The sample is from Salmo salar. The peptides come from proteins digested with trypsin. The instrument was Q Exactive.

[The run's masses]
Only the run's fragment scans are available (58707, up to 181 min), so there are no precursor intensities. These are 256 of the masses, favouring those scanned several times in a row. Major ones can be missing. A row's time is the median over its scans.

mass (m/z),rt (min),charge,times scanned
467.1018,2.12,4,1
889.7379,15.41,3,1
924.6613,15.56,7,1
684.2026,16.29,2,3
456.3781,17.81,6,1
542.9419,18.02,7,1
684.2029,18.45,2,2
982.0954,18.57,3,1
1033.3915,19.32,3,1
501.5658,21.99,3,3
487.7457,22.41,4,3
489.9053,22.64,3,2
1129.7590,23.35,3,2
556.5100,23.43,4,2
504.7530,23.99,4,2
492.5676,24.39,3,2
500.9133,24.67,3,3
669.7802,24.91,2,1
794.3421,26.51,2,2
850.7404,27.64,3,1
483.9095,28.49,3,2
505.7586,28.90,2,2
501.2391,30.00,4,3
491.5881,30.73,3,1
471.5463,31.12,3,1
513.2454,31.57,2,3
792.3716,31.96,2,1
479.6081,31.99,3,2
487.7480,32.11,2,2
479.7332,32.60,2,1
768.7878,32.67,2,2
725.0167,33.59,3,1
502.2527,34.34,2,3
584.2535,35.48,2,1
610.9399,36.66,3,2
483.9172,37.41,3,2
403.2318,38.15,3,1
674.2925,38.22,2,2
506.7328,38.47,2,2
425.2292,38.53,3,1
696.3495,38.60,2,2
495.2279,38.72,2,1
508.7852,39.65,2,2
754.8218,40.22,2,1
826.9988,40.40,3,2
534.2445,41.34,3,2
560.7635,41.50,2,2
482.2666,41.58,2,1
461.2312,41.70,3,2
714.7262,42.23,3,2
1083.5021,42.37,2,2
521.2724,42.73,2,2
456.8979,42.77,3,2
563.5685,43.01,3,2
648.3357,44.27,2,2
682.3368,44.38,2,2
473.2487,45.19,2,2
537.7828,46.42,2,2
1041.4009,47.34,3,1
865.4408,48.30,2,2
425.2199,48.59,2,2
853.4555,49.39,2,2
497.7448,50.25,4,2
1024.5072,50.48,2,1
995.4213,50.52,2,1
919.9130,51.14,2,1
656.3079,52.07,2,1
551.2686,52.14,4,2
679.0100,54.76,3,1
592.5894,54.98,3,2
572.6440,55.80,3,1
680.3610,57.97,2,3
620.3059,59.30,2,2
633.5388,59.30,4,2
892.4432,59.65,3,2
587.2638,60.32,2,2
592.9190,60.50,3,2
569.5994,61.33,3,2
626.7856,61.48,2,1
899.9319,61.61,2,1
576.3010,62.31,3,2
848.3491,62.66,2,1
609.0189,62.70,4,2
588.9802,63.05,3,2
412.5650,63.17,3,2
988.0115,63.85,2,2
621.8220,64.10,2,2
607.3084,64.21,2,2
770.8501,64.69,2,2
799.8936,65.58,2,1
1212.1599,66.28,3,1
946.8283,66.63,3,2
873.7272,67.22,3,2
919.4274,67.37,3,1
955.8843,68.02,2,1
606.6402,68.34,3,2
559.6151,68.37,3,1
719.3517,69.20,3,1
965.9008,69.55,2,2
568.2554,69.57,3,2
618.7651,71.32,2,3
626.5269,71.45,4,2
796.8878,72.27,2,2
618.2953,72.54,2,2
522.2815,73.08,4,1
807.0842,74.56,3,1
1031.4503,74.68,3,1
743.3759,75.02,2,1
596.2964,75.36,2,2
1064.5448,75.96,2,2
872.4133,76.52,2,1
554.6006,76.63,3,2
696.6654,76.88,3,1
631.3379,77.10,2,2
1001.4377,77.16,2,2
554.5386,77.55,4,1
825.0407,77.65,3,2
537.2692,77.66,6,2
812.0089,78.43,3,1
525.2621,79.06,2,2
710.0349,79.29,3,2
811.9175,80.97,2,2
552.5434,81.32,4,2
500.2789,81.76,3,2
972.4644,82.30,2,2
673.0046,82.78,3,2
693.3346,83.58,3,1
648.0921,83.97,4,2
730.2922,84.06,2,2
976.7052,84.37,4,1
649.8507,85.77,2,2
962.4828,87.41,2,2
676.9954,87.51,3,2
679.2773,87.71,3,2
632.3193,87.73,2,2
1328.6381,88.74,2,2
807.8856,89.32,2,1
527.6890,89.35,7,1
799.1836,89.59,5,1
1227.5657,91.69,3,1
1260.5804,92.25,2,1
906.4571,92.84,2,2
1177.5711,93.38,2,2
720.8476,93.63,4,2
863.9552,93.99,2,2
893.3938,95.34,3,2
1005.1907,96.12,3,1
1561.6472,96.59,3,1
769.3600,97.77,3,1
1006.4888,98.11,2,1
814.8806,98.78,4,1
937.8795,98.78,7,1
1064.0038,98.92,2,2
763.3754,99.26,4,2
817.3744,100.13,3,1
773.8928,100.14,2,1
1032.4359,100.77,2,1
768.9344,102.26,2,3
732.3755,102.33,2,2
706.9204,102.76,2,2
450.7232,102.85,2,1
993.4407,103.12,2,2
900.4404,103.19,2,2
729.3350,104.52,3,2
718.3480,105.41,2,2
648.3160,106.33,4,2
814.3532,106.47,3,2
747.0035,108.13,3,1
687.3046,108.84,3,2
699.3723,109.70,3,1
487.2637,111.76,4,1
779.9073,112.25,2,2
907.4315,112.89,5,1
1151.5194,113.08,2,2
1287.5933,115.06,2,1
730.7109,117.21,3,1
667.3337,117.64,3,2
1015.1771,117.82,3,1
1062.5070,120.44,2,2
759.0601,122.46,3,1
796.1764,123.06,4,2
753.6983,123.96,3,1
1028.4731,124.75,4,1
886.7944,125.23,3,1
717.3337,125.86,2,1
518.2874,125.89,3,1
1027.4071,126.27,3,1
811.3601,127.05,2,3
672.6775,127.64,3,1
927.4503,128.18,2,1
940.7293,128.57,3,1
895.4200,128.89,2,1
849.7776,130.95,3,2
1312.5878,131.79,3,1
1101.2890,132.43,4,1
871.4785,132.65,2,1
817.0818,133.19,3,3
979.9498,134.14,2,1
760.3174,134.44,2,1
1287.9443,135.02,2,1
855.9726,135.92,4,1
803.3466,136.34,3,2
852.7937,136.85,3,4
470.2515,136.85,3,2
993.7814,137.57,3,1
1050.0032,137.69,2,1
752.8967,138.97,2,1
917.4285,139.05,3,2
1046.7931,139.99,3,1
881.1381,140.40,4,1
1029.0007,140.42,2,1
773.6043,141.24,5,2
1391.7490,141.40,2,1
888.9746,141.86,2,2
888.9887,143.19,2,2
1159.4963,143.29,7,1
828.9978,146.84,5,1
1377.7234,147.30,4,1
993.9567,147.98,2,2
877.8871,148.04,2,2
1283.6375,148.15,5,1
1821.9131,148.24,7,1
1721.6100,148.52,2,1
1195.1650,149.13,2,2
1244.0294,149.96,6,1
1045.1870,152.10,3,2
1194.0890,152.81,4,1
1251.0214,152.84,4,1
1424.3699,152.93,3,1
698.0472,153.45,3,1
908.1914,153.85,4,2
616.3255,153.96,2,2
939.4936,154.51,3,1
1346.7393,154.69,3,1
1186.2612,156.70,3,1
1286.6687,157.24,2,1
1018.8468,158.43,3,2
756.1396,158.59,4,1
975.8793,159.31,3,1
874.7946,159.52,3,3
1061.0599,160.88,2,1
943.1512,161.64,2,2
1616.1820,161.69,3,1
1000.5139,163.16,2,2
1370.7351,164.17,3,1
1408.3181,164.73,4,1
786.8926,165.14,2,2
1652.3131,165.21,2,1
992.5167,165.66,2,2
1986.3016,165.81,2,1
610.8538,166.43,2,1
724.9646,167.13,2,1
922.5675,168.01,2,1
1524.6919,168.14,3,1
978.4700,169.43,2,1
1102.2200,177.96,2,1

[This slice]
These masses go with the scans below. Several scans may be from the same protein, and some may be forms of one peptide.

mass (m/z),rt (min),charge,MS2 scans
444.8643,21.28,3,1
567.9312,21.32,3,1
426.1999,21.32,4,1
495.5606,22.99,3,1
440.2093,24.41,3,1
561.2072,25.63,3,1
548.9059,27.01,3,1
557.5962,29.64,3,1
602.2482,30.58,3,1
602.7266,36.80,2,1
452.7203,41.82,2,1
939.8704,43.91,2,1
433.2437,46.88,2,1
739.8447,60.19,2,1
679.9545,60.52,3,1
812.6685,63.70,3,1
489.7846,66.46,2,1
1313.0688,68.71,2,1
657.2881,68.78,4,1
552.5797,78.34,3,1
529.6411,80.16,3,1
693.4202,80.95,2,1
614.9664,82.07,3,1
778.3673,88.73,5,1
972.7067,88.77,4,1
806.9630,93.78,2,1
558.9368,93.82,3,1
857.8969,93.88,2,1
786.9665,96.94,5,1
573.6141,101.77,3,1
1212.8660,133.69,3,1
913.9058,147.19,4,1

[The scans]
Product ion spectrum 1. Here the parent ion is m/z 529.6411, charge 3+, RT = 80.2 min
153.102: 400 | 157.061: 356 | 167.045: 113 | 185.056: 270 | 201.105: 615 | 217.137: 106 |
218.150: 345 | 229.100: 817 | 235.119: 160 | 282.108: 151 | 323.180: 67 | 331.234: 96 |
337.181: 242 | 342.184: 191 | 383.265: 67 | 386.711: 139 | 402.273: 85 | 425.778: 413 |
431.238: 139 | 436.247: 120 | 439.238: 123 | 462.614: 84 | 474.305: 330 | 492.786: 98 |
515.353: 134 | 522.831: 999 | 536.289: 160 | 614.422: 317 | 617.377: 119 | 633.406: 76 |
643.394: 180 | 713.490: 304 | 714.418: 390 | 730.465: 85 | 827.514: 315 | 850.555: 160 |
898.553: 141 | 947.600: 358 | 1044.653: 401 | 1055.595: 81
Proposed peptide: SNPMLPPHVVLAIAK [0.99]
Interpreted peaks:
b2-NH3	185.056
internal PM-CO	201.105
y2	218.150
internal PM	229.100
internal PH	235.119
b3-NH3	282.108
y3	331.234
internal PML	342.184
internal VVLA	383.265
y4	402.273
y8 2+	425.778
internal PPHV	431.238
internal PMLP	439.238
y13 3+	462.614
y9 2+	474.305
y5	515.353
y10 2+	522.831
internal PMLPP	536.289
y6	614.422
internal PHVVLA	617.377
internal PPHVVL	643.394
y7	713.490
y8	850.555
y9	947.600
y10	1044.653

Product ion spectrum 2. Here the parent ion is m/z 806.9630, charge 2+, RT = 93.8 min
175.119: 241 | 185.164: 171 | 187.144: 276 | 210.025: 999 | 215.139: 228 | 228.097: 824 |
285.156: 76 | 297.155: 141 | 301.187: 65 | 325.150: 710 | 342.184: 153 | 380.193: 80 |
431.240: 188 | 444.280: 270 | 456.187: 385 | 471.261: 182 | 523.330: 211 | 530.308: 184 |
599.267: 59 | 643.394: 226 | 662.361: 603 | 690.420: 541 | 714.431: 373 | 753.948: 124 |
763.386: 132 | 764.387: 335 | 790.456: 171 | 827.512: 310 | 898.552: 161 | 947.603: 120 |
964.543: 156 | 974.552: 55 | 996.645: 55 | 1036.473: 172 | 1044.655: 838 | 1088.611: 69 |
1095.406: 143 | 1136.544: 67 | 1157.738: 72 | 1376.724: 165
Proposed peptide: [Delta:H(2)C(2)]-SNPMLPPHVVLAIAK [0.40]
Interpreted peaks:
b2	228.097
a3	297.155
b3	325.150
internal PML	342.184
internal PPHV	431.240
b4	456.187
internal PPHVV	530.308
internal PPHVVL	643.394
b7	763.386
y9	947.603
y10	1044.655
y11	1157.738

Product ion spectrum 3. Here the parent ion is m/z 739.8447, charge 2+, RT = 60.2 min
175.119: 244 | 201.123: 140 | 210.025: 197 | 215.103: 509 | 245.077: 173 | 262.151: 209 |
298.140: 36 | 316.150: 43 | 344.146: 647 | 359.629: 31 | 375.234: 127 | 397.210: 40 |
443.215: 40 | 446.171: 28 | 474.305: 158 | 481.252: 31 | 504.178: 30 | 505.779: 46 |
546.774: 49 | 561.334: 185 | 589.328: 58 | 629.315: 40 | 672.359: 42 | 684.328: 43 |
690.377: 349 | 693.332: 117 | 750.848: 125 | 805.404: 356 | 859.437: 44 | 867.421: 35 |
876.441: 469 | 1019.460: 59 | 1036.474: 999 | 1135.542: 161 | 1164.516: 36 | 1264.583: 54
Proposed peptide: VDEVC[Carbamidomethyl]ADESVLSR [0.99]
Interpreted peaks:
y1	175.119
internal LS	201.123
b2	215.103
internal DE	245.077
y2	262.151
a3	316.150
b3	344.146
y3	375.234
b4	443.215
internal VC[Carbamidomethyl]AD	446.171
y4	474.305
internal DEVC[Carbamidomethyl]	504.178
y5	561.334
y6	690.377
y7	805.404
y8	876.441
y9	1036.474
y10	1135.542
y11	1264.583

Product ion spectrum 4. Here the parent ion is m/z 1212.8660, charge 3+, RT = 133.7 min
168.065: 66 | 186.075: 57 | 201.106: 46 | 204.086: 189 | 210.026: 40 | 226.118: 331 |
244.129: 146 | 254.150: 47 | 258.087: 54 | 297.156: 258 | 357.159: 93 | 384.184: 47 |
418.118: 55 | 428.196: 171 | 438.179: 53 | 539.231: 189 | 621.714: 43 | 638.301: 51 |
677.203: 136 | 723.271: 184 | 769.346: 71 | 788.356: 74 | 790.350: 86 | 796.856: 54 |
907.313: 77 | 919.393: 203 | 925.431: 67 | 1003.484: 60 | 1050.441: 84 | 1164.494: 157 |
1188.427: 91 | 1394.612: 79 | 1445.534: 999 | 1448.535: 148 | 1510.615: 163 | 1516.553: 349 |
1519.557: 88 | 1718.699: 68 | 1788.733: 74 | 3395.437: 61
Proposed peptide: MPQASFQEMGGMVDKIVATVAPC[Carbamidomethyl]C[Carbamidomethyl]SGDMVTC[Carbamidomethyl]MK [0.90]
Interpreted peaks:
a2	201.106
internal PQ	226.118
internal DK	244.129
internal PQA	297.156
b3	357.159
internal PC[Carbamidomethyl]C[Carbamidomethyl]	418.118
b4	428.196
y3	438.179
y4	539.231
y5	638.301
internal PC[Carbamidomethyl]C[Carbamidomethyl]SGD	677.203
y12 2+	723.271
y6	769.346
b7	790.350
b8	919.393
b17 2+	925.431
b9	1050.441
b11	1164.494
b13	1394.612
y12	1445.534
y13	1516.553

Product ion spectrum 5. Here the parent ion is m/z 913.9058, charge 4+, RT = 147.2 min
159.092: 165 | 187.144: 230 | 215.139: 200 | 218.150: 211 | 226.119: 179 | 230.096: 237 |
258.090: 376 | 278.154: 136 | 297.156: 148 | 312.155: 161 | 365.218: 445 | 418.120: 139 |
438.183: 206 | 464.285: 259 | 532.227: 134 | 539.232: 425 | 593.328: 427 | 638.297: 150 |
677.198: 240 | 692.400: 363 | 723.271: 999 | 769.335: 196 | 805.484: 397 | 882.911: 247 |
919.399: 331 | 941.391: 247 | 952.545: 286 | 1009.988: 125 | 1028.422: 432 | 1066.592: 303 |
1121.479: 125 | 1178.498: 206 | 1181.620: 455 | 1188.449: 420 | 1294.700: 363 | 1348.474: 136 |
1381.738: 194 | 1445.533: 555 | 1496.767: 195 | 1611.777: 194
Compared with scan 4, this peptide measures about 16.02 Da heavier. Recurring here: that scan's b8, y3, y4, y5, y6, y12 and y12 2+.
Proposed peptide: MPQASFQEMGGM[Oxidation]VDKIVATVAPC[Carbamidomethyl]C[Carbamidomethyl]SGDMVTC[Carbamidomethyl]MK [0.55] or MPQASFQEM[Oxidation]GGMVDKIVATVAPC[Carbamidomethyl]C[Carbamidomethyl]SGDMVTC[Carbamidomethyl]MK [0.35]
Localization is not certain.
Interpreted peaks (top candidate):
y2	278.154
internal PQA	297.156
internal PC[Carbamidomethyl]C[Carbamidomethyl]	418.120
y3	438.183
y4	539.232
y5	638.297
internal PC[Carbamidomethyl]C[Carbamidomethyl]SGD	677.198
y12 2+	723.271
y6	769.335
b8	919.399
y8	941.391
y9	1028.422
y10	1188.449
y11	1348.474
y12	1445.533

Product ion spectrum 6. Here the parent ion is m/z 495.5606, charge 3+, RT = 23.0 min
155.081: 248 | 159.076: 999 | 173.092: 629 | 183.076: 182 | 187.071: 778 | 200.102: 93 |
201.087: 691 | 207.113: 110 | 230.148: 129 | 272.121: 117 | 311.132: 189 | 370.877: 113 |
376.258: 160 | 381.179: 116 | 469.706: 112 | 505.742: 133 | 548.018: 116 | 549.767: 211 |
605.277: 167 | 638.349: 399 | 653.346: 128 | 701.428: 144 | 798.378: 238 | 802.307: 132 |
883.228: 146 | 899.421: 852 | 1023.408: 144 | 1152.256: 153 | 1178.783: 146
Proposed peptide: GEAEAQTC[Carbamidomethyl]FDTKK [0.99]
Interpreted peaks:
a2	159.076
internal EA-CO	173.092
internal EA-H2O	183.076
b2	187.071
internal AQ	200.102
internal EA	201.087
internal TK	230.148
internal AEA	272.121
y3	376.258
y8-NH3 2+	505.742
y9 2+	549.767
y10-H2O 2+	605.277
y5	638.349
y6	798.378
y7	899.421

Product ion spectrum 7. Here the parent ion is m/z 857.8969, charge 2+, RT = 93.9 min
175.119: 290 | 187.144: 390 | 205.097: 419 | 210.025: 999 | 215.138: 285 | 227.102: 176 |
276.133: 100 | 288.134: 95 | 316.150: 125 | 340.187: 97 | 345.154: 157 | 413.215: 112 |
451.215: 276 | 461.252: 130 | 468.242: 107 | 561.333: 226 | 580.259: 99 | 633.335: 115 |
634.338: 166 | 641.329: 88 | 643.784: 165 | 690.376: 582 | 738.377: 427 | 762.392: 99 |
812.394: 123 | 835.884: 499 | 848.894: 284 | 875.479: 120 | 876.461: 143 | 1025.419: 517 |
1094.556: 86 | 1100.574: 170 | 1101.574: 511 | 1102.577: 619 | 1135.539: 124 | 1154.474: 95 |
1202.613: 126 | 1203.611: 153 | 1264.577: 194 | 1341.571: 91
Proposed peptide: TLVDEVC[Carbamidomethyl]ADESVLSR with a sodium ion in place of a proton (+21.982 Da); the site is not settled [0.40]
Interpreted peaks:
y1	175.119
a2	187.144
b2	215.138
internal ESV	316.150
b4	451.215
y5	561.333
b5	580.259
y6	690.376
prec-H2O 2+	848.894
b9	1025.419
y10	1135.539
y11	1264.577

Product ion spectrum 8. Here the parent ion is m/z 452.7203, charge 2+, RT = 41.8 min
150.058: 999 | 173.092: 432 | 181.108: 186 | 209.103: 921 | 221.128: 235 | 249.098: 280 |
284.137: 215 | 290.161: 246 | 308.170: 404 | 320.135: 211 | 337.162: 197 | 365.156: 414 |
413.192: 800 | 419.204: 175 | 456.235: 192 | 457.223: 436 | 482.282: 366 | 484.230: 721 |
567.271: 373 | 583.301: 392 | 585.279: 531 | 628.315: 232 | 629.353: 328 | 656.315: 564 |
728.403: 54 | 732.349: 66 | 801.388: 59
Proposed peptide: ATFQHAVM [0.98]
Interpreted peaks:
y1	150.058
b2	173.092
b5-H2O 2+	284.137
internal HAV	308.170
internal QHA	337.162
internal FQH	413.192
y4	457.223
internal FQHA	484.230
b5-H2O	567.271
b5	585.279
a6	628.315
b6	656.315
y6	732.349

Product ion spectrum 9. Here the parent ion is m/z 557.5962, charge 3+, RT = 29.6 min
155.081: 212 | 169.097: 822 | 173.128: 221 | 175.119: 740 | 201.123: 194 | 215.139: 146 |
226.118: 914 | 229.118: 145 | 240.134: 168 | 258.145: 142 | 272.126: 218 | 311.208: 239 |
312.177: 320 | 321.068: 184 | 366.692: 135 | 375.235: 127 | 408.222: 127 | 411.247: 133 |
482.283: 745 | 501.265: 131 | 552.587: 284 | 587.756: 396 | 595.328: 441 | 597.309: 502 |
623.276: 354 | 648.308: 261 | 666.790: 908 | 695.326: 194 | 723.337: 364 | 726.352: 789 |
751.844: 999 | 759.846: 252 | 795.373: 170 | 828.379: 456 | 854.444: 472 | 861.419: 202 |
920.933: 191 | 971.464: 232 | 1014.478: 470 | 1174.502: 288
Proposed peptide: [Delta:H(2)C(2)]-AAGLSAC[Carbamidomethyl]C[Carbamidomethyl]KEDAVHR [0.80]
Interpreted peaks:
b2	169.097
internal LS-CO	173.128
y1	175.119
internal LS	201.123
b3	226.118
internal KE-H2O	240.134
internal KE	258.145
y2	312.177
internal C[Carbamidomethyl]C[Carbamidomethyl]	321.068
b5-H2O	408.222
y3	411.247
y4	482.283
y9 2+	587.756
y5	597.309
y10 2+	623.276
y11 2+	666.790
y12 2+	723.337
y6	726.352
y13 2+	751.844
y7	854.444
y8	1014.478
y9	1174.502

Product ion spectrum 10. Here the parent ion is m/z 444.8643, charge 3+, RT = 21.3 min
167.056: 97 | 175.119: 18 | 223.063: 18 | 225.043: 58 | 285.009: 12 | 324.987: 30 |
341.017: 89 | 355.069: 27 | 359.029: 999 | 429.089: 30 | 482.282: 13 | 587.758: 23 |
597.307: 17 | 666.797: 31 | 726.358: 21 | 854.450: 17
Proposed peptide: SAC[Carbamidomethyl]C[Carbamidomethyl]KEDAVHR [0.90]
Interpreted peaks:
y1	175.119
y4	482.282
y9 2+	587.758
y5	597.307
prec 2+	666.797
y6	726.358
y7	854.450

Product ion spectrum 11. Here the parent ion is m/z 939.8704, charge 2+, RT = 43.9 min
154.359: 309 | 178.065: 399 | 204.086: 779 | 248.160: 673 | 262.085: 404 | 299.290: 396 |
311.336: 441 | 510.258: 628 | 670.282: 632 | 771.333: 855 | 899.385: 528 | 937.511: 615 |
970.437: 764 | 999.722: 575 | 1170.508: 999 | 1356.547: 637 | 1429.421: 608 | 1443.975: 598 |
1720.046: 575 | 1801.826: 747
Proposed peptide: TTC[Carbamidomethyl]C[Carbamidomethyl]GEAEAQTC[Carbamidomethyl]FDTK [0.99]
Interpreted peaks:
y2	248.160
internal TC[Carbamidomethyl]	262.085
y4	510.258
y5	670.282
y6	771.333
y7	899.385
y8	970.437
y10	1170.508
y12	1356.547

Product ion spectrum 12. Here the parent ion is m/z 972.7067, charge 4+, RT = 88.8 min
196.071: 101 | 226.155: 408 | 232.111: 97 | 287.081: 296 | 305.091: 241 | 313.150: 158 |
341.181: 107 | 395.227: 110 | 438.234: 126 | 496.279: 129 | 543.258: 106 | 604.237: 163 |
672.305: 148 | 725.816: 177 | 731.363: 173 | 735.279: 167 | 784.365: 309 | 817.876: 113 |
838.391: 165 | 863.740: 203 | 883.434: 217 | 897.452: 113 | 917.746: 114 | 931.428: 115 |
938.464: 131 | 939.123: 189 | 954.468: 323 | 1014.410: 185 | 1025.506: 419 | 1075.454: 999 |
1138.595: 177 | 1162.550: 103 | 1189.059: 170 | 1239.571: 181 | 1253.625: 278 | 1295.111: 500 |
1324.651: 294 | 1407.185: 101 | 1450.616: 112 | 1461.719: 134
Proposed peptide: GSC[Carbamidomethyl]VEAMKPDPKPDGLSEHYDIHADIAAVC[Carbamidomethyl]QTFTK [0.90]
Interpreted peaks:
internal KP	226.155
b3-H2O	287.081
b3	305.091
internal KPD	341.181
y3	395.227
internal KPDP	438.234
y4	496.279
b6	604.237
y13 2+	731.363
b7	735.279
y6	784.365
y7	883.434
y25 3+	938.464
y8	954.468
y9	1025.506
b10	1075.454
y10	1138.595
y11	1253.625
y12	1324.651
y25 2+	1407.185
y13	1461.719

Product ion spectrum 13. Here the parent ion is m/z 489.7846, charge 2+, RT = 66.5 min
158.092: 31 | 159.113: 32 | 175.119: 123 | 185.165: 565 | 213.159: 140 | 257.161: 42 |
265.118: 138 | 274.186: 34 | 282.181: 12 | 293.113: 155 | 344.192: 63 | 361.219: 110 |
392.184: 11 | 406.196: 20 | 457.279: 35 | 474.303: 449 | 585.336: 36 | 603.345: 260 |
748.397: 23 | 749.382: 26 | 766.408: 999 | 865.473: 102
Proposed peptide: LVYEISVR [0.99]
Interpreted peaks:
y1-NH3	158.092
y1	175.119
a2	185.165
b2	213.159
y2-NH3	257.161
internal YE-CO	265.118
y2	274.186
internal YE	293.113
y3-NH3	344.192
y3	361.219
internal VYE	392.184
internal YEI	406.196
y4-NH3	457.279
y4	474.303
y5-H2O	585.336
y5	603.345
y6-H2O	748.397
y6-NH3	749.382
y6	766.408
y7	865.473

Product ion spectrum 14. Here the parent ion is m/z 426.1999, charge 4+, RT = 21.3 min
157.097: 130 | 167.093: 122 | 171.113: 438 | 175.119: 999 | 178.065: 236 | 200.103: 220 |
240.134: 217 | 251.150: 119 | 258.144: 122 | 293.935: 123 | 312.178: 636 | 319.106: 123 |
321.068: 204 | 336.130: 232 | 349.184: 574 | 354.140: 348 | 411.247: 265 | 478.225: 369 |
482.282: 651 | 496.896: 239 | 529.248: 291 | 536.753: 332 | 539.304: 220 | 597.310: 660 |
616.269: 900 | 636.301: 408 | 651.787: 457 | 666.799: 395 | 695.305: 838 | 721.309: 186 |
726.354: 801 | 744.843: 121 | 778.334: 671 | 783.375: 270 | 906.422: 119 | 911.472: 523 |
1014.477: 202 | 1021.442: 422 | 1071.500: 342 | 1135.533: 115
Against scan 10, this peptide measures about 369.20 Da heavier. Shared peaks include that scan's y1, y4, y5 and y6.
Proposed peptide: AAGLSAC[Carbamidomethyl]C[Carbamidomethyl]K[Carbamidomethyl]EDAVHR [0.70]
Interpreted peaks:
internal GL	171.113
y1	175.119
b3	200.103
internal GLS-H2O	240.134
internal GLS	258.144
y2	312.178
internal SAC[Carbamidomethyl]	319.106
internal C[Carbamidomethyl]C[Carbamidomethyl]	321.068
y3	411.247
y4	482.282
y5	597.310
y9 2+	616.269
y10 2+	651.787
y11 2+	695.305
y6	726.354
y7	911.472
y8	1071.500

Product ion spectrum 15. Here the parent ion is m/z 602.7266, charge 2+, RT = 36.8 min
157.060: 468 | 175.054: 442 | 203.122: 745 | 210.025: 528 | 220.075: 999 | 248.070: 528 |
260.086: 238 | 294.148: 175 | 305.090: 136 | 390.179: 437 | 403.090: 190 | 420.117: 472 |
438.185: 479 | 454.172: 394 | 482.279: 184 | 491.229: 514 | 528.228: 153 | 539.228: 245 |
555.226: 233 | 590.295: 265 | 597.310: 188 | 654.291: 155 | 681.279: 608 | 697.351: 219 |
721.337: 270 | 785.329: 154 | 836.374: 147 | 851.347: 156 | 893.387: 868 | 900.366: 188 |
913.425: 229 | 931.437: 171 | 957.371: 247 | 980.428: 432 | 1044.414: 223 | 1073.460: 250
Proposed peptide: C[Carbamidomethyl]SGDMVTC[Carbamidomethyl]M[Oxidation]K [0.98]
Interpreted peaks:
a2	220.075
b2	248.070
internal SGD	260.086
y2	294.148
b3	305.090
y3-CH4SO	390.179
b4	420.117
y3	454.172
y4-CH4SO	491.229
y4	555.226
y5-CH4SO	590.295
y5	654.291
y6-CH4SO	721.337
y6	785.329
y8-CH4SO	893.387
y7	900.366
y8	957.371
y9	1044.414

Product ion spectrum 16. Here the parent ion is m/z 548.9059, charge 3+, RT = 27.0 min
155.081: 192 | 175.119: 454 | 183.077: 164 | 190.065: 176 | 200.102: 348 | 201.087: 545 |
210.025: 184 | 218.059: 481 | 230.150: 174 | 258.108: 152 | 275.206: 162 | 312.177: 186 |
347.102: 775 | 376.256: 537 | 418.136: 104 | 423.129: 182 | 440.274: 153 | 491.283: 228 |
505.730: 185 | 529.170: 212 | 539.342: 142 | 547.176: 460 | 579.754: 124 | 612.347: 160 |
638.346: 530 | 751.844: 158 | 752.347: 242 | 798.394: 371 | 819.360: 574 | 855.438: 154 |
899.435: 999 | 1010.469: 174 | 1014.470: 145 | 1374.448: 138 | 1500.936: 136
Relative to scan 6, this peptide measures about 160.04 Da heavier. The peaks in common include that scan's y3, y5, y6 and y7. Moved by the same mass: scan 6's b2 to 347.102 (b3 here).
Proposed peptide: C[Carbamidomethyl]GEAEAQTC[Carbamidomethyl]FDTKK [0.99]
Interpreted peaks:
internal EA-H2O	183.077
a2	190.065
internal AQ	200.102
internal EA	201.087
b2	218.059
internal TK	230.150
internal GEA	258.108
y2	275.206
b3	347.102
y3	376.256
b4	418.136
y4	491.283
y8-NH3 2+	505.730
b5-H2O	529.170
b5	547.176
y5	638.346
y6	798.394
y7	899.435
y8-NH3	1010.469

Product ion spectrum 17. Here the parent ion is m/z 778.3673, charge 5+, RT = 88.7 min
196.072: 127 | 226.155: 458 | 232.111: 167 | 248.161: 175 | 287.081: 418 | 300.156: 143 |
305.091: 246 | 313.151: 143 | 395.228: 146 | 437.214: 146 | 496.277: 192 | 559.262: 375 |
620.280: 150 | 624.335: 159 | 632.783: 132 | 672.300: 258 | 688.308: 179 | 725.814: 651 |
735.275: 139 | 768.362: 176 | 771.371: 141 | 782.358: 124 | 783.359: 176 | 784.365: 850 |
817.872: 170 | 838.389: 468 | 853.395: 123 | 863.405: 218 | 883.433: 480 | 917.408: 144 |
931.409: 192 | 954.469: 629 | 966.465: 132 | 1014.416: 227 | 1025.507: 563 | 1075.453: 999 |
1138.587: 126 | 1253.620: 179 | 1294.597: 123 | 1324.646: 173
The same neutral mass as scan 12, at another charge and at about the same time. Recurring here: scan 12's y4, y6, y7, y8, y9, y10, y11 and y12.
Proposed peptide: GSC[Carbamidomethyl]VEAMKPDPKPDGLSEHYDIHADIAAVC[Carbamidomethyl]QTFTK [0.90]
Interpreted peaks:
internal KP	226.155
y2	248.161
b3-H2O	287.081
internal VEA	300.156
b3	305.091
y3	395.228
internal DIHA	437.214
y4	496.277
y5	624.335
b7	735.275
y6	784.365
y23 3+	863.405
y7	883.433
b25 3+	917.408
y8	954.469
y9	1025.507
b10	1075.453
y10	1138.587
y11	1253.620
y23 2+	1294.597
y12	1324.646

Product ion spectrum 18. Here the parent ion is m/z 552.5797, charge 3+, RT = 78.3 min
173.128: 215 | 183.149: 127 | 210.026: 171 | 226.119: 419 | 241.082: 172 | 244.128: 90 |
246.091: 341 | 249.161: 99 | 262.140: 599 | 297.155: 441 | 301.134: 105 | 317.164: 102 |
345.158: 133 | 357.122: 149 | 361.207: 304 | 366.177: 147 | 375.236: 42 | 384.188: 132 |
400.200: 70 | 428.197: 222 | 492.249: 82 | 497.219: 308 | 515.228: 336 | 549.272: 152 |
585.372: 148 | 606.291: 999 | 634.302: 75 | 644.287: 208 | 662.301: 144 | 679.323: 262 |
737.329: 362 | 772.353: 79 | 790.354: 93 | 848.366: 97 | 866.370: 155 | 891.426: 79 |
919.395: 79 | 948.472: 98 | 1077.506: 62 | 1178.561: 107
Relative to scan 4, the neutral mass is about 1980.86 Da lighter. The peaks in common include that scan's b4, b7 and b8.
Proposed peptide: MPQASFQEMGGMVDK [0.99]
Interpreted peaks:
internal PQ	226.119
y2-H2O	244.128
internal MGG	246.091
y2	262.140
internal PQA	297.155
internal GGMV	345.158
y3	361.207
internal PQAS	384.188
a4	400.200
b4	428.197
y4	492.249
b5-H2O	497.219
b5	515.228
y5	549.272
y6	606.291
a6	634.302
b6-H2O	644.287
b6	662.301
y7	737.329
b7-H2O	772.353
b7	790.354
y8-H2O	848.366
y8	866.370
b8	919.395

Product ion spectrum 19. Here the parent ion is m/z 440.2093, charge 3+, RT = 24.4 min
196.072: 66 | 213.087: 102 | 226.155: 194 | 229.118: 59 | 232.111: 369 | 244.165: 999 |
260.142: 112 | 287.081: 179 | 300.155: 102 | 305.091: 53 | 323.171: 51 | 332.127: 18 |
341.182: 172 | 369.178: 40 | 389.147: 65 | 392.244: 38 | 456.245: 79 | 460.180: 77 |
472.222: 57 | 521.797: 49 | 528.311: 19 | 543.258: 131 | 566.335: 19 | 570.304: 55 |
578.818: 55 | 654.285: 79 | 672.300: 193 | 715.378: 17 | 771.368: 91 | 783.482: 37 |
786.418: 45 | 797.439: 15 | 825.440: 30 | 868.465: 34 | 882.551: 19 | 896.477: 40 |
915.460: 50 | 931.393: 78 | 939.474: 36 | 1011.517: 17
Proposed peptide: GSC[Carbamidomethyl]VEAMKPDPK [0.99]
Interpreted peaks:
internal PD	213.087
y2-H2O	226.155
internal VE	229.118
y2	244.165
internal MK	260.142
b3-H2O	287.081
internal VEA	300.155
b3	305.091
internal EAM	332.127
y3-H2O	341.182
internal C[Carbamidomethyl]VE	389.147
y4	456.245
internal MKPD	472.222
y5-H2O	566.335
y6	715.378
y7	786.418
y8	915.460

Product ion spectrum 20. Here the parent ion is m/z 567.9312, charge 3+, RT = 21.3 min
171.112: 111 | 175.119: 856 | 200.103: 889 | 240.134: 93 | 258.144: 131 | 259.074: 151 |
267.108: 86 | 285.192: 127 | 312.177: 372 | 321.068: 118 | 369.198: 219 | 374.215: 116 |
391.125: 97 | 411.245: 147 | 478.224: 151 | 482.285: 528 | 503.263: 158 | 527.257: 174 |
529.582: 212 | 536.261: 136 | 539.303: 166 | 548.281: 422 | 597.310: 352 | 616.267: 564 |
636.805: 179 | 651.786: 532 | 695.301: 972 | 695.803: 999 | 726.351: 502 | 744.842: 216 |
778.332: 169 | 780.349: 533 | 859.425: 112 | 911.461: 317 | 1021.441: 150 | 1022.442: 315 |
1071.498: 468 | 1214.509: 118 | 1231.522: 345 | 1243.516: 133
Compared with scan 10, this peptide measures about 369.20 Da heavier. Recurring here: scan 10's y1, y4, y5 and y6.
Proposed peptide: AAGLSAC[Carbamidomethyl]C[Carbamidomethyl]K[Carbamidomethyl]EDAVHR [0.90]
Interpreted peaks:
internal GL	171.112
y1	175.119
b3	200.103
internal GLS-H2O	240.134
internal GLS	258.144
y2	312.177
internal C[Carbamidomethyl]C[Carbamidomethyl]	321.068
y3	411.245
y4	482.285
y5	597.310
y9 2+	616.267
y10 2+	651.786
y11 2+	695.301
b13 2+	695.803
y6	726.351
y13 2+	780.349
y7	911.461
y8	1071.498
y9-NH3	1214.509
y9	1231.522

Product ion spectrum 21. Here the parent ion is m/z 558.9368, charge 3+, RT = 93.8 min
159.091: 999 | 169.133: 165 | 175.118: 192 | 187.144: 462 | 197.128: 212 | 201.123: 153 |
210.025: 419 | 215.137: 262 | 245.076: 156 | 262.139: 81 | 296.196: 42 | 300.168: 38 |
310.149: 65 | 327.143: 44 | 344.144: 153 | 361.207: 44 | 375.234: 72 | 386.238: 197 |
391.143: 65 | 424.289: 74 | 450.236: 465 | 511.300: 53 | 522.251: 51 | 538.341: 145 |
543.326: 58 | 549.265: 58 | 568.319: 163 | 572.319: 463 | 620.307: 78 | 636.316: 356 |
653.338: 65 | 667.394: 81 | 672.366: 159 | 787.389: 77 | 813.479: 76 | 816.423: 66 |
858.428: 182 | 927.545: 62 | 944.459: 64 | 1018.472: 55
Proposed peptide: TLVDEVC[Carbamidomethyl]ADES[Dehydrated]VLSR [0.65] or TLVDEVC[Carbamidomethyl]ADE[Dehydrated]SVLSR [0.10] or TLVDEVC[Carbamidomethyl]AD[Dehydrated]ESVLSR [0.10]
Localization is not certain.
Interpreted peaks (top candidate):
y1	175.118
a2	187.144
b2-H2O	197.128
b2	215.137
b3-H2O	296.196
internal VDE	344.144
y3	375.234
y5	543.326
y6	672.366
y7	787.389
y8	858.428
y9	1018.472

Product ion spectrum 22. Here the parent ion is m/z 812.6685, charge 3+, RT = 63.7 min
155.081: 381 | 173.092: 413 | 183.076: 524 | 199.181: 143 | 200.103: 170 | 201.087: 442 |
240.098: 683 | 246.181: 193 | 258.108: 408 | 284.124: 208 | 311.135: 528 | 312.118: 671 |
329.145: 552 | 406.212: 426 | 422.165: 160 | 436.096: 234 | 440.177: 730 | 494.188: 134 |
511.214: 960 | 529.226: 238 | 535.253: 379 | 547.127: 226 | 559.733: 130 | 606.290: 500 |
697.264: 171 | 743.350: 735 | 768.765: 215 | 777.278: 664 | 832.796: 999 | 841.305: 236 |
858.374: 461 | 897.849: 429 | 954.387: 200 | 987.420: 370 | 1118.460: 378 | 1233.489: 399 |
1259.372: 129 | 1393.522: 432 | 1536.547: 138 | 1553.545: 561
Proposed peptide: EAEQALLQC[Carbamidomethyl]C[Carbamidomethyl]DMEDHAEC[Carbamidomethyl]VK [0.99]
Interpreted peaks:
a2	173.092
b2-H2O	183.076
internal QA	200.103
b2	201.087
internal EQ-H2O	240.098
y2	246.181
internal EQ	258.108
internal AEQ-H2O	311.135
b3-H2O	312.118
internal AEQ	329.145
y3	406.212
internal C[Carbamidomethyl]C[Carbamidomethyl]D	436.096
b4-H2O	440.177
b5-H2O	511.214
b5	529.226
y4	535.253
y9 2+	559.733
y5	606.290
y11 2+	697.264
y6	743.350
y12-NH3 2+	768.765
y12 2+	777.278
y13-NH3 2+	832.796
y13 2+	841.305
y7	858.374
y14 2+	897.849
y15 2+	954.387
y8	987.420
y9	1118.460
y10	1233.489
y11	1393.522
y12	1553.545

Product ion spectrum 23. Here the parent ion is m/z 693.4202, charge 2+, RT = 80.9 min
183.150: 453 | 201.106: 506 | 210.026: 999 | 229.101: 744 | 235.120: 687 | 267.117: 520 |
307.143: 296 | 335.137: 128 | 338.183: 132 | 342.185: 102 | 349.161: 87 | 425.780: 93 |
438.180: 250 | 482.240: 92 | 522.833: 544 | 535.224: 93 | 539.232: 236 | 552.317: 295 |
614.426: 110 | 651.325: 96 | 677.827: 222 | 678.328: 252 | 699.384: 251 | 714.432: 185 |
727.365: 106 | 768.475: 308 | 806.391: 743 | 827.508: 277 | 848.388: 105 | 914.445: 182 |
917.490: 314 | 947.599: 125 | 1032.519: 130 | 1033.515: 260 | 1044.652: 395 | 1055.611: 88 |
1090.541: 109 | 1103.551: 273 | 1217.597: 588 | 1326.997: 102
Relative to scan 1, the neutral mass is about 201.08 Da lighter. The peaks in common include scan 1's y6, y8 2+, y9, y10 and y10 2+.
Proposed peptide: PMLPPHVVLAIAK [0.99]
Interpreted peaks:
a2	201.106
b2	229.101
b3	342.185
y8 2+	425.780
y10 2+	522.833
y6	614.426
y9	947.599
y10	1044.652
b10	1055.611

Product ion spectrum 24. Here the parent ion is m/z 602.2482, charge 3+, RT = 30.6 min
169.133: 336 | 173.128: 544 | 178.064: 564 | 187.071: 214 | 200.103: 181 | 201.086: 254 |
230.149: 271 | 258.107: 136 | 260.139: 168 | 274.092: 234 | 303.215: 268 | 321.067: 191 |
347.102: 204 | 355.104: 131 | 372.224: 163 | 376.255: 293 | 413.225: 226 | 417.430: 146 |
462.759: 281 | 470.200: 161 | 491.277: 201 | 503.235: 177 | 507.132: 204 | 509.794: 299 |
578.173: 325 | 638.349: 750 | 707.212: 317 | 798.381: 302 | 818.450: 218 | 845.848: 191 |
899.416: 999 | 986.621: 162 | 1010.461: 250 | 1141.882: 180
Compared with scan 16, the neutral mass is about 160.03 Da heavier. The peaks in common include scan 16's y3, y4, y5 and y6. Shifted by that mass: scan 16's b3 to 507.132 (b4 here), b4 to 578.173 (b5 here), b5 to 707.212 (b6 here).
Proposed peptide: C[Carbamidomethyl]C[Carbamidomethyl]GEAEAQTC[Carbamidomethyl]FDTKK [0.99]
Interpreted peaks:
internal GE	187.071
internal AQ	200.103
internal EA	201.086
internal TK	230.149
internal GEA	258.107
b2	321.067
internal C[Carbamidomethyl]GE	347.102
y3	376.255
y4	491.277
b4	507.132
b5	578.173
y5	638.349
b6	707.212
y6	798.381
y8-NH3	1010.461

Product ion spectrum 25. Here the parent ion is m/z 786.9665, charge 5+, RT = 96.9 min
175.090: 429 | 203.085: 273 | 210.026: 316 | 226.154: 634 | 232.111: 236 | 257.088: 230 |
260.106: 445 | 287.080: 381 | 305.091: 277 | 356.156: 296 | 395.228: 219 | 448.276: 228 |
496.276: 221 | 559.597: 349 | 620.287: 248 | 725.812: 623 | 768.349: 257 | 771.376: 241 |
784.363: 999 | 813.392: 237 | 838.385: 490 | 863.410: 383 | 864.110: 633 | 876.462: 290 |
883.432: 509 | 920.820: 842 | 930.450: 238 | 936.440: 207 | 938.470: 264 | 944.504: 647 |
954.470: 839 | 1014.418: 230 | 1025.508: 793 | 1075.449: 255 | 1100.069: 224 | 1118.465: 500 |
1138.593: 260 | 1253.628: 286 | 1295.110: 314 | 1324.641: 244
Proposed peptide: unknown

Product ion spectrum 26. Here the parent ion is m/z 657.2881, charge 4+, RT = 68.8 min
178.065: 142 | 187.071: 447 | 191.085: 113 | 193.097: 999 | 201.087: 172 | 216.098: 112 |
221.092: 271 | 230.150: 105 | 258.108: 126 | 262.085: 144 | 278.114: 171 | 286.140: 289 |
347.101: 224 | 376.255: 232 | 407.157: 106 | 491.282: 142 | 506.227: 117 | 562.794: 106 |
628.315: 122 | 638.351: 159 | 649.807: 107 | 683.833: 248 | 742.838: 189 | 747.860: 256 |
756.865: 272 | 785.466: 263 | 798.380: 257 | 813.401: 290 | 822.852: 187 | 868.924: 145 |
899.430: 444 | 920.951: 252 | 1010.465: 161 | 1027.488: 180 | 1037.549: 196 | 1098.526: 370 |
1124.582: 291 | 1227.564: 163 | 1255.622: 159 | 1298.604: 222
Proposed peptide: GYGEVLTTC[Carbamidomethyl]C[Carbamidomethyl]GEAEAQTC[Carbamidomethyl]FDTKK via the M+1 peak [0.99]
Interpreted peaks:
internal GE	187.071
a2	193.097
internal EA	201.087
b2	221.092
internal TK	230.150
internal GEA	258.108
internal TC[Carbamidomethyl]	262.085
b3	278.114
internal GEV	286.140
internal C[Carbamidomethyl]GE	347.101
y3	376.255
b4	407.157
y4	491.282
b5	506.227
y5	638.351
y11 2+	649.807
y13 2+	742.838
y6	798.380
y14 2+	822.852
y7	899.430
y8-NH3	1010.465
y8	1027.488
y9	1098.526
y10	1227.564
y11	1298.604

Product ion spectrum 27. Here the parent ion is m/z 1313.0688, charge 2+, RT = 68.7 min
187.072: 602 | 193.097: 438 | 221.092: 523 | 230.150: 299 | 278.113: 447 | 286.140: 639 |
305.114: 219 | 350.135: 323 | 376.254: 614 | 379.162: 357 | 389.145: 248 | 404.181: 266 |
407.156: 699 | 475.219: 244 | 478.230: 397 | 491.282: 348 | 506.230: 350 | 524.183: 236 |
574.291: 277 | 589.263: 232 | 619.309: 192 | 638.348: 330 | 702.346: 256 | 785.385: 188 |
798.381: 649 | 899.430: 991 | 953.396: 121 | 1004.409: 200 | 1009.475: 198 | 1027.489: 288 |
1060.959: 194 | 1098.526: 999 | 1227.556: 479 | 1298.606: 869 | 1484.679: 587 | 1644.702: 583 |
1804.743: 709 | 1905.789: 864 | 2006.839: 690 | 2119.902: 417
Relative to scan 24, the neutral mass is about 820.40 Da heavier. Recurring here: scan 24's y3, y4, y5 and y6.
Proposed peptide: GYGEVLTTC[Carbamidomethyl]C[Carbamidomethyl]GEAEAQTC[Carbamidomethyl]FDTKK [0.99]
Interpreted peaks:
internal GE	187.072
a2	193.097
b2	221.092
internal TK	230.150
b3	278.113
internal GEV	286.140
internal YGE	350.135
y3	376.254
a4	379.162
b4-H2O	389.145
b4	407.156
a5	478.230
y4	491.282
b5	506.230
internal TC[Carbamidomethyl]FD	524.183
b6	619.309
y5	638.348
b7-H2O	702.346
y6	798.381
y7	899.430
y16 2+	953.396
y8-H2O	1009.475
y8	1027.489
y9	1098.526
y10	1227.556
y11	1298.606
y13	1484.679
y14	1644.702
y15	1804.743
y16	1905.789
y17	2006.839
y18	2119.902

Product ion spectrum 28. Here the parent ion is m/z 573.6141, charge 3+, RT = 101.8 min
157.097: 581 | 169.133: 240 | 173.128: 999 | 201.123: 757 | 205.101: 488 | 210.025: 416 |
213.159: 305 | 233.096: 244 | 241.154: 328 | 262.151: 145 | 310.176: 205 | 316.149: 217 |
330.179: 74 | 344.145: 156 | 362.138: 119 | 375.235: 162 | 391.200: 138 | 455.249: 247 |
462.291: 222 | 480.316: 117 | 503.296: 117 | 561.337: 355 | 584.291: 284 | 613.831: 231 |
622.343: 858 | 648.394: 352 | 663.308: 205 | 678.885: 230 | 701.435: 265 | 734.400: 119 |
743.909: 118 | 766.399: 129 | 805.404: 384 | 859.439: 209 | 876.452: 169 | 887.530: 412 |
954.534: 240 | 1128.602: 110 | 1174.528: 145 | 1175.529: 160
Against scan 3, this peptide measures about 240.15 Da heavier. Shared peaks include scan 3's y2, y3, y5 and y7. Shifted by that mass: scan 3's b2 to 455.249 (b4 here), b3 to 584.291 (b5 here).
Proposed peptide: [Delta:H(2)C(2)]-TLVDEVC[Carbamidomethyl]ADESVLSR [0.85]
Interpreted peaks:
a2	213.159
b2	241.154
y2	262.151
internal ESV	316.149
internal VDE	344.145
y3	375.235
b4	455.249
y5	561.337
b5	584.291
y7	805.404

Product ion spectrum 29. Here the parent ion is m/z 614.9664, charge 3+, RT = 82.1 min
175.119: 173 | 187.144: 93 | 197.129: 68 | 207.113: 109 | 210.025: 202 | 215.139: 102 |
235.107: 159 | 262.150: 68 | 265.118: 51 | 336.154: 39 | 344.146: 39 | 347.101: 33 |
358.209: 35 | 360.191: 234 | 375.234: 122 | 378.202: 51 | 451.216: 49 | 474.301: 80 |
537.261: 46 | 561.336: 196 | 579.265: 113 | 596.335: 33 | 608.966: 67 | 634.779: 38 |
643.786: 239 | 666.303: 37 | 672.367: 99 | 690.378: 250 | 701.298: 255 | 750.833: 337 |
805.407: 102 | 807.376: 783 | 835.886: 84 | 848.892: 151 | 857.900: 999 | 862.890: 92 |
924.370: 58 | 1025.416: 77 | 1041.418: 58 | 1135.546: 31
Compared with scan 3, this peptide measures about 364.20 Da heavier. Shared peaks include scan 3's y1, y2, y3, y4, y5, y6, y7 and y10.
Proposed peptide: KTLVDEVC[Carbamidomethyl]ADESVLSR with a sodium ion in place of a proton (+21.982 Da) (unlocalised) [0.90]
Interpreted peaks:
y1	175.119
internal TL-CO	187.144
internal TL-H2O	197.129
internal TL	215.139
y2	262.150
internal C[Carbamidomethyl]AD	347.101
y3-NH3	358.209
y3	375.234
y4	474.301
y5	561.336
prec-H2O 3+	608.966
y11-H2O 2+	634.779
y11 2+	643.786
y6-H2O	672.367
y6	690.378
y12 2+	701.298
y13 2+	750.833
y7	805.407
y14 2+	807.376
y15-H2O 2+	848.892
y15 2+	857.900
y10	1135.546

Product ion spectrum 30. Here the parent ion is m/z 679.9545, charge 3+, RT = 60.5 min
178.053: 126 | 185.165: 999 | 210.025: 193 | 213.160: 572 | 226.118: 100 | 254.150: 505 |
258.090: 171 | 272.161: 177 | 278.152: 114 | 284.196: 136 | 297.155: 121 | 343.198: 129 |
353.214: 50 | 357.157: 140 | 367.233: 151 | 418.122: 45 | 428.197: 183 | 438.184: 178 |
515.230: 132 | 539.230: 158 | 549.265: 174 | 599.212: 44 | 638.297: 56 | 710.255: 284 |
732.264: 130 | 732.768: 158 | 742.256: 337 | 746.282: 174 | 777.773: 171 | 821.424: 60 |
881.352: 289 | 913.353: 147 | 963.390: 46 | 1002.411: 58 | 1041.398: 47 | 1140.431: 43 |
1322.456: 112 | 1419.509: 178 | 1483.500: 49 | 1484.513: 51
Proposed peptide: IVATVAPC[Carbamidomethyl]C[Carbamidomethyl]SGDM[Oxidation]VTC[Carbamidomethyl]MK, carrying a sodium ion in place of a proton (+21.982 Da) at an undetermined site [0.40]
Interpreted peaks:
a2	185.165
b2	213.160
internal VAT-H2O	254.150
internal PC[Carbamidomethyl]	258.090
internal VAT	272.161
y2	278.152
b3	284.196
internal ATVA	343.198
b4-H2O	367.233
internal PC[Carbamidomethyl]C[Carbamidomethyl]	418.122
internal VAPC[Carbamidomethyl]	428.197
y3	438.184
y4	539.230
y5	638.297
y12-CH4SO 2+	710.255
y12 2+	742.256
y13 2+	777.773
y16-CH4SO 2+	881.352
y16 2+	913.353
y11-CH4SO	1322.456
y12-CH4SO	1419.509
y12	1483.500
y12 13C	1484.513

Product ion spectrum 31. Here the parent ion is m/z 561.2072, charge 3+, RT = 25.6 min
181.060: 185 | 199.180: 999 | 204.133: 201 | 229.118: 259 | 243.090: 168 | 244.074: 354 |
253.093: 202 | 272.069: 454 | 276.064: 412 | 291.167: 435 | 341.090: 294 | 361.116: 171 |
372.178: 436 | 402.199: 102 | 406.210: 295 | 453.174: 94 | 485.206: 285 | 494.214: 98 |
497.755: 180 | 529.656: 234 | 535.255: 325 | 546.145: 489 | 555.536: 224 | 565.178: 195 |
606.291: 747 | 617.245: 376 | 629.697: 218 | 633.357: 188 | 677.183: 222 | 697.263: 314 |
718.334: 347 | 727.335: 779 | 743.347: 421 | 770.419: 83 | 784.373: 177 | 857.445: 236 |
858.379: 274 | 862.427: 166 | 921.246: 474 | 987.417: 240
Compared with scan 22, the neutral mass is about 754.38 Da lighter. The peaks in common include scan 22's y3, y4, y5, y6, y7, y8 and y11 2+.
Proposed peptide: QC[Carbamidomethyl]C[Carbamidomethyl]DMEDHAEC[Carbamidomethyl]VK [0.99]
Interpreted peaks:
internal DH	253.093
b2-NH3	272.069
internal C[Carbamidomethyl]D	276.064
internal AEC[Carbamidomethyl]	361.116
y6 2+	372.178
y3	406.210
internal EDHA	453.174
y8-H2O 2+	485.206
y8 2+	494.214
b8-H2O 2+	529.656
y4	535.255
b4-H2O	546.145
prec-NH3 3+	555.536
b9-H2O 2+	565.178
y5	606.291
y10 2+	617.245
b10-H2O 2+	629.697
b5-H2O	677.183
y11 2+	697.263
y6	743.347
y7	858.379
b7-H2O	921.246
y8	987.417

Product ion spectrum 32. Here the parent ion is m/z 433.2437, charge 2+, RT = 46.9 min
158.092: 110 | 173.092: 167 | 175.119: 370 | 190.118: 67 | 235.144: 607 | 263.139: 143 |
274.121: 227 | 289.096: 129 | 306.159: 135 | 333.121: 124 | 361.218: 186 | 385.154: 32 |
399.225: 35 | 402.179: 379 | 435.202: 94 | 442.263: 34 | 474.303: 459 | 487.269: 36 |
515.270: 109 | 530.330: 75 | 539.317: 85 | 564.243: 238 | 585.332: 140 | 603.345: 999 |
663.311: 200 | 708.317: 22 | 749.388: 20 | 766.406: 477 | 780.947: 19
Compared with scan 13, the neutral mass is about 113.08 Da lighter. Recurring here: that scan's y1, y3, y4, y5 and y6.
Proposed peptide: VYEISVR [0.99]
Interpreted peaks:
y1-NH3	158.092
y1	175.119
a2	235.144
b2	263.139
y3	361.218
y4	474.303
y5-H2O	585.332
y5	603.345
y6-NH3	749.388
y6	766.406

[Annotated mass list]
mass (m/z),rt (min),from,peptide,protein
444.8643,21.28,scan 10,SAC[Carbamidomethyl]C[Carbamidomethyl]KEDAVHR,alb1 (or a close relative)
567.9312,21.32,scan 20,AAGLSAC[Carbamidomethyl]C[Carbamidomethyl]K[Carbamidomethyl]EDAVHR,alb1 (or a close relative)
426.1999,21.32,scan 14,AAGLSAC[Carbamidomethyl]C[Carbamidomethyl]K[Carbamidomethyl]EDAVHR (uncertain),"alb1 (or a close relative), if the peptide is right"
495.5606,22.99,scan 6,GEAEAQTC[Carbamidomethyl]FDTKK,alb1 (or a close relative)
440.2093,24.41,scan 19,GSC[Carbamidomethyl]VEAMKPDPK,alb1 (or a close relative)
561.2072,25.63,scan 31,QC[Carbamidomethyl]C[Carbamidomethyl]DMEDHAEC[Carbamidomethyl]VK,alb1 (or a close relative)
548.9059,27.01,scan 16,C[Carbamidomethyl]GEAEAQTC[Carbamidomethyl]FDTKK,alb1 (or a close relative)
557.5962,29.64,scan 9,[Delta:H(2)C(2)]-AAGLSAC[Carbamidomethyl]C[Carbamidomethyl]KEDAVHR (uncertain),"alb1 (or a close relative), if the peptide is right"
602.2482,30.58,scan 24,C[Carbamidomethyl]C[Carbamidomethyl]GEAEAQTC[Carbamidomethyl]FDTKK,alb1 (or a close relative)
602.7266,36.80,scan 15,C[Carbamidomethyl]SGDMVTC[Carbamidomethyl]M[Oxidation]K,alb1 (or a close relative)
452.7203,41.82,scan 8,ATFQHAVM,alb1
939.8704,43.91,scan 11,TTC[Carbamidomethyl]C[Carbamidomethyl]GEAEAQTC[Carbamidomethyl]FDTK,alb1 (or a close relative)
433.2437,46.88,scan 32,VYEISVR,alb1 (or a close relative)
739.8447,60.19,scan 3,VDEVC[Carbamidomethyl]ADESVLSR,alb1 (or a close relative)
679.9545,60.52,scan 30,IVATVAPC[Carbamidomethyl]C[Carbamidomethyl]SGDM[Oxidation]VTC[Carbamidomethyl]MK + a sodium ion in place of a proton (+21.982 Da) (site open) (only a guess),"alb1 (or a close relative), if the peptide is right"
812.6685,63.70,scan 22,EAEQALLQC[Carbamidomethyl]C[Carbamidomethyl]DMEDHAEC[Carbamidomethyl]VK,alb1 (or a close relative)
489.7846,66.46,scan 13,LVYEISVR,alb1 (or a close relative)
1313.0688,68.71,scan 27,GYGEVLTTC[Carbamidomethyl]C[Carbamidomethyl]GEAEAQTC[Carbamidomethyl]FDTKK,alb1 (or a close relative)
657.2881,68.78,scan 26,GYGEVLTTC[Carbamidomethyl]C[Carbamidomethyl]GEAEAQTC[Carbamidomethyl]FDTKK via the M+1 peak,alb1 (or a close relative)
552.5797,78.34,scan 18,MPQASFQEMGGMVDK,alb1
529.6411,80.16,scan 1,SNPMLPPHVVLAIAK,alb1 (or a close relative)
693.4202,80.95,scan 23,PMLPPHVVLAIAK,alb1 (or a close relative)
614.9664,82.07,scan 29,KTLVDEVC[Carbamidomethyl]ADESVLSR with a sodium ion in place of a proton (+21.982 Da); the site is not settled,alb1 (or a close relative)
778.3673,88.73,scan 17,GSC[Carbamidomethyl]VEAMKPDPKPDGLSEHYDIHADIAAVC[Carbamidomethyl]QTFTK,alb1
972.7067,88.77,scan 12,GSC[Carbamidomethyl]VEAMKPDPKPDGLSEHYDIHADIAAVC[Carbamidomethyl]QTFTK,alb1
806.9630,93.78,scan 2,[Delta:H(2)C(2)]-SNPMLPPHVVLAIAK (only a guess),"alb1 (or a close relative), if the peptide is right"
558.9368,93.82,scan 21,TLVDEVC[Carbamidomethyl]ADES[Dehydrated]VLSR (site uncertain),alb1 (or a close relative)
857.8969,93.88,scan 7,TLVDEVC[Carbamidomethyl]ADESVLSR with a sodium ion in place of a proton (+21.982 Da) (unlocalised) (only a guess),"alb1 (or a close relative), if the peptide is right"
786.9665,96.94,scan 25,not assigned,-
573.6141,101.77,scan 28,[Delta:H(2)C(2)]-TLVDEVC[Carbamidomethyl]ADESVLSR,alb1 (or a close relative)
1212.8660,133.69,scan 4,MPQASFQEMGGMVDKIVATVAPC[Carbamidomethyl]C[Carbamidomethyl]SGDMVTC[Carbamidomethyl]MK,alb1
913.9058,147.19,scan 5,MPQASFQEMGGM[Oxidation]VDKIVATVAPC[Carbamidomethyl]C[Carbamidomethyl]SGDMVTC[Carbamidomethyl]MK (site uncertain),alb1

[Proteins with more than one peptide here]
- Scans 1, 3, 4, 5, 6, 8, 10, 11, 12, 13, 15, 16, 17, 18, 19, 20, 21, 22, 23, 24, 26, 27, 28, 29, 31 and 32: 22 peptides of Albumin 1 (alb1, P21848). These scans cover residues 163-208, 241-273, 276-341, 350-357 and 372-391 of its 608 residues. 18 of the peptides could also come from a close relative. Scans 2, 7, 9, 14 and 30 may belong here too.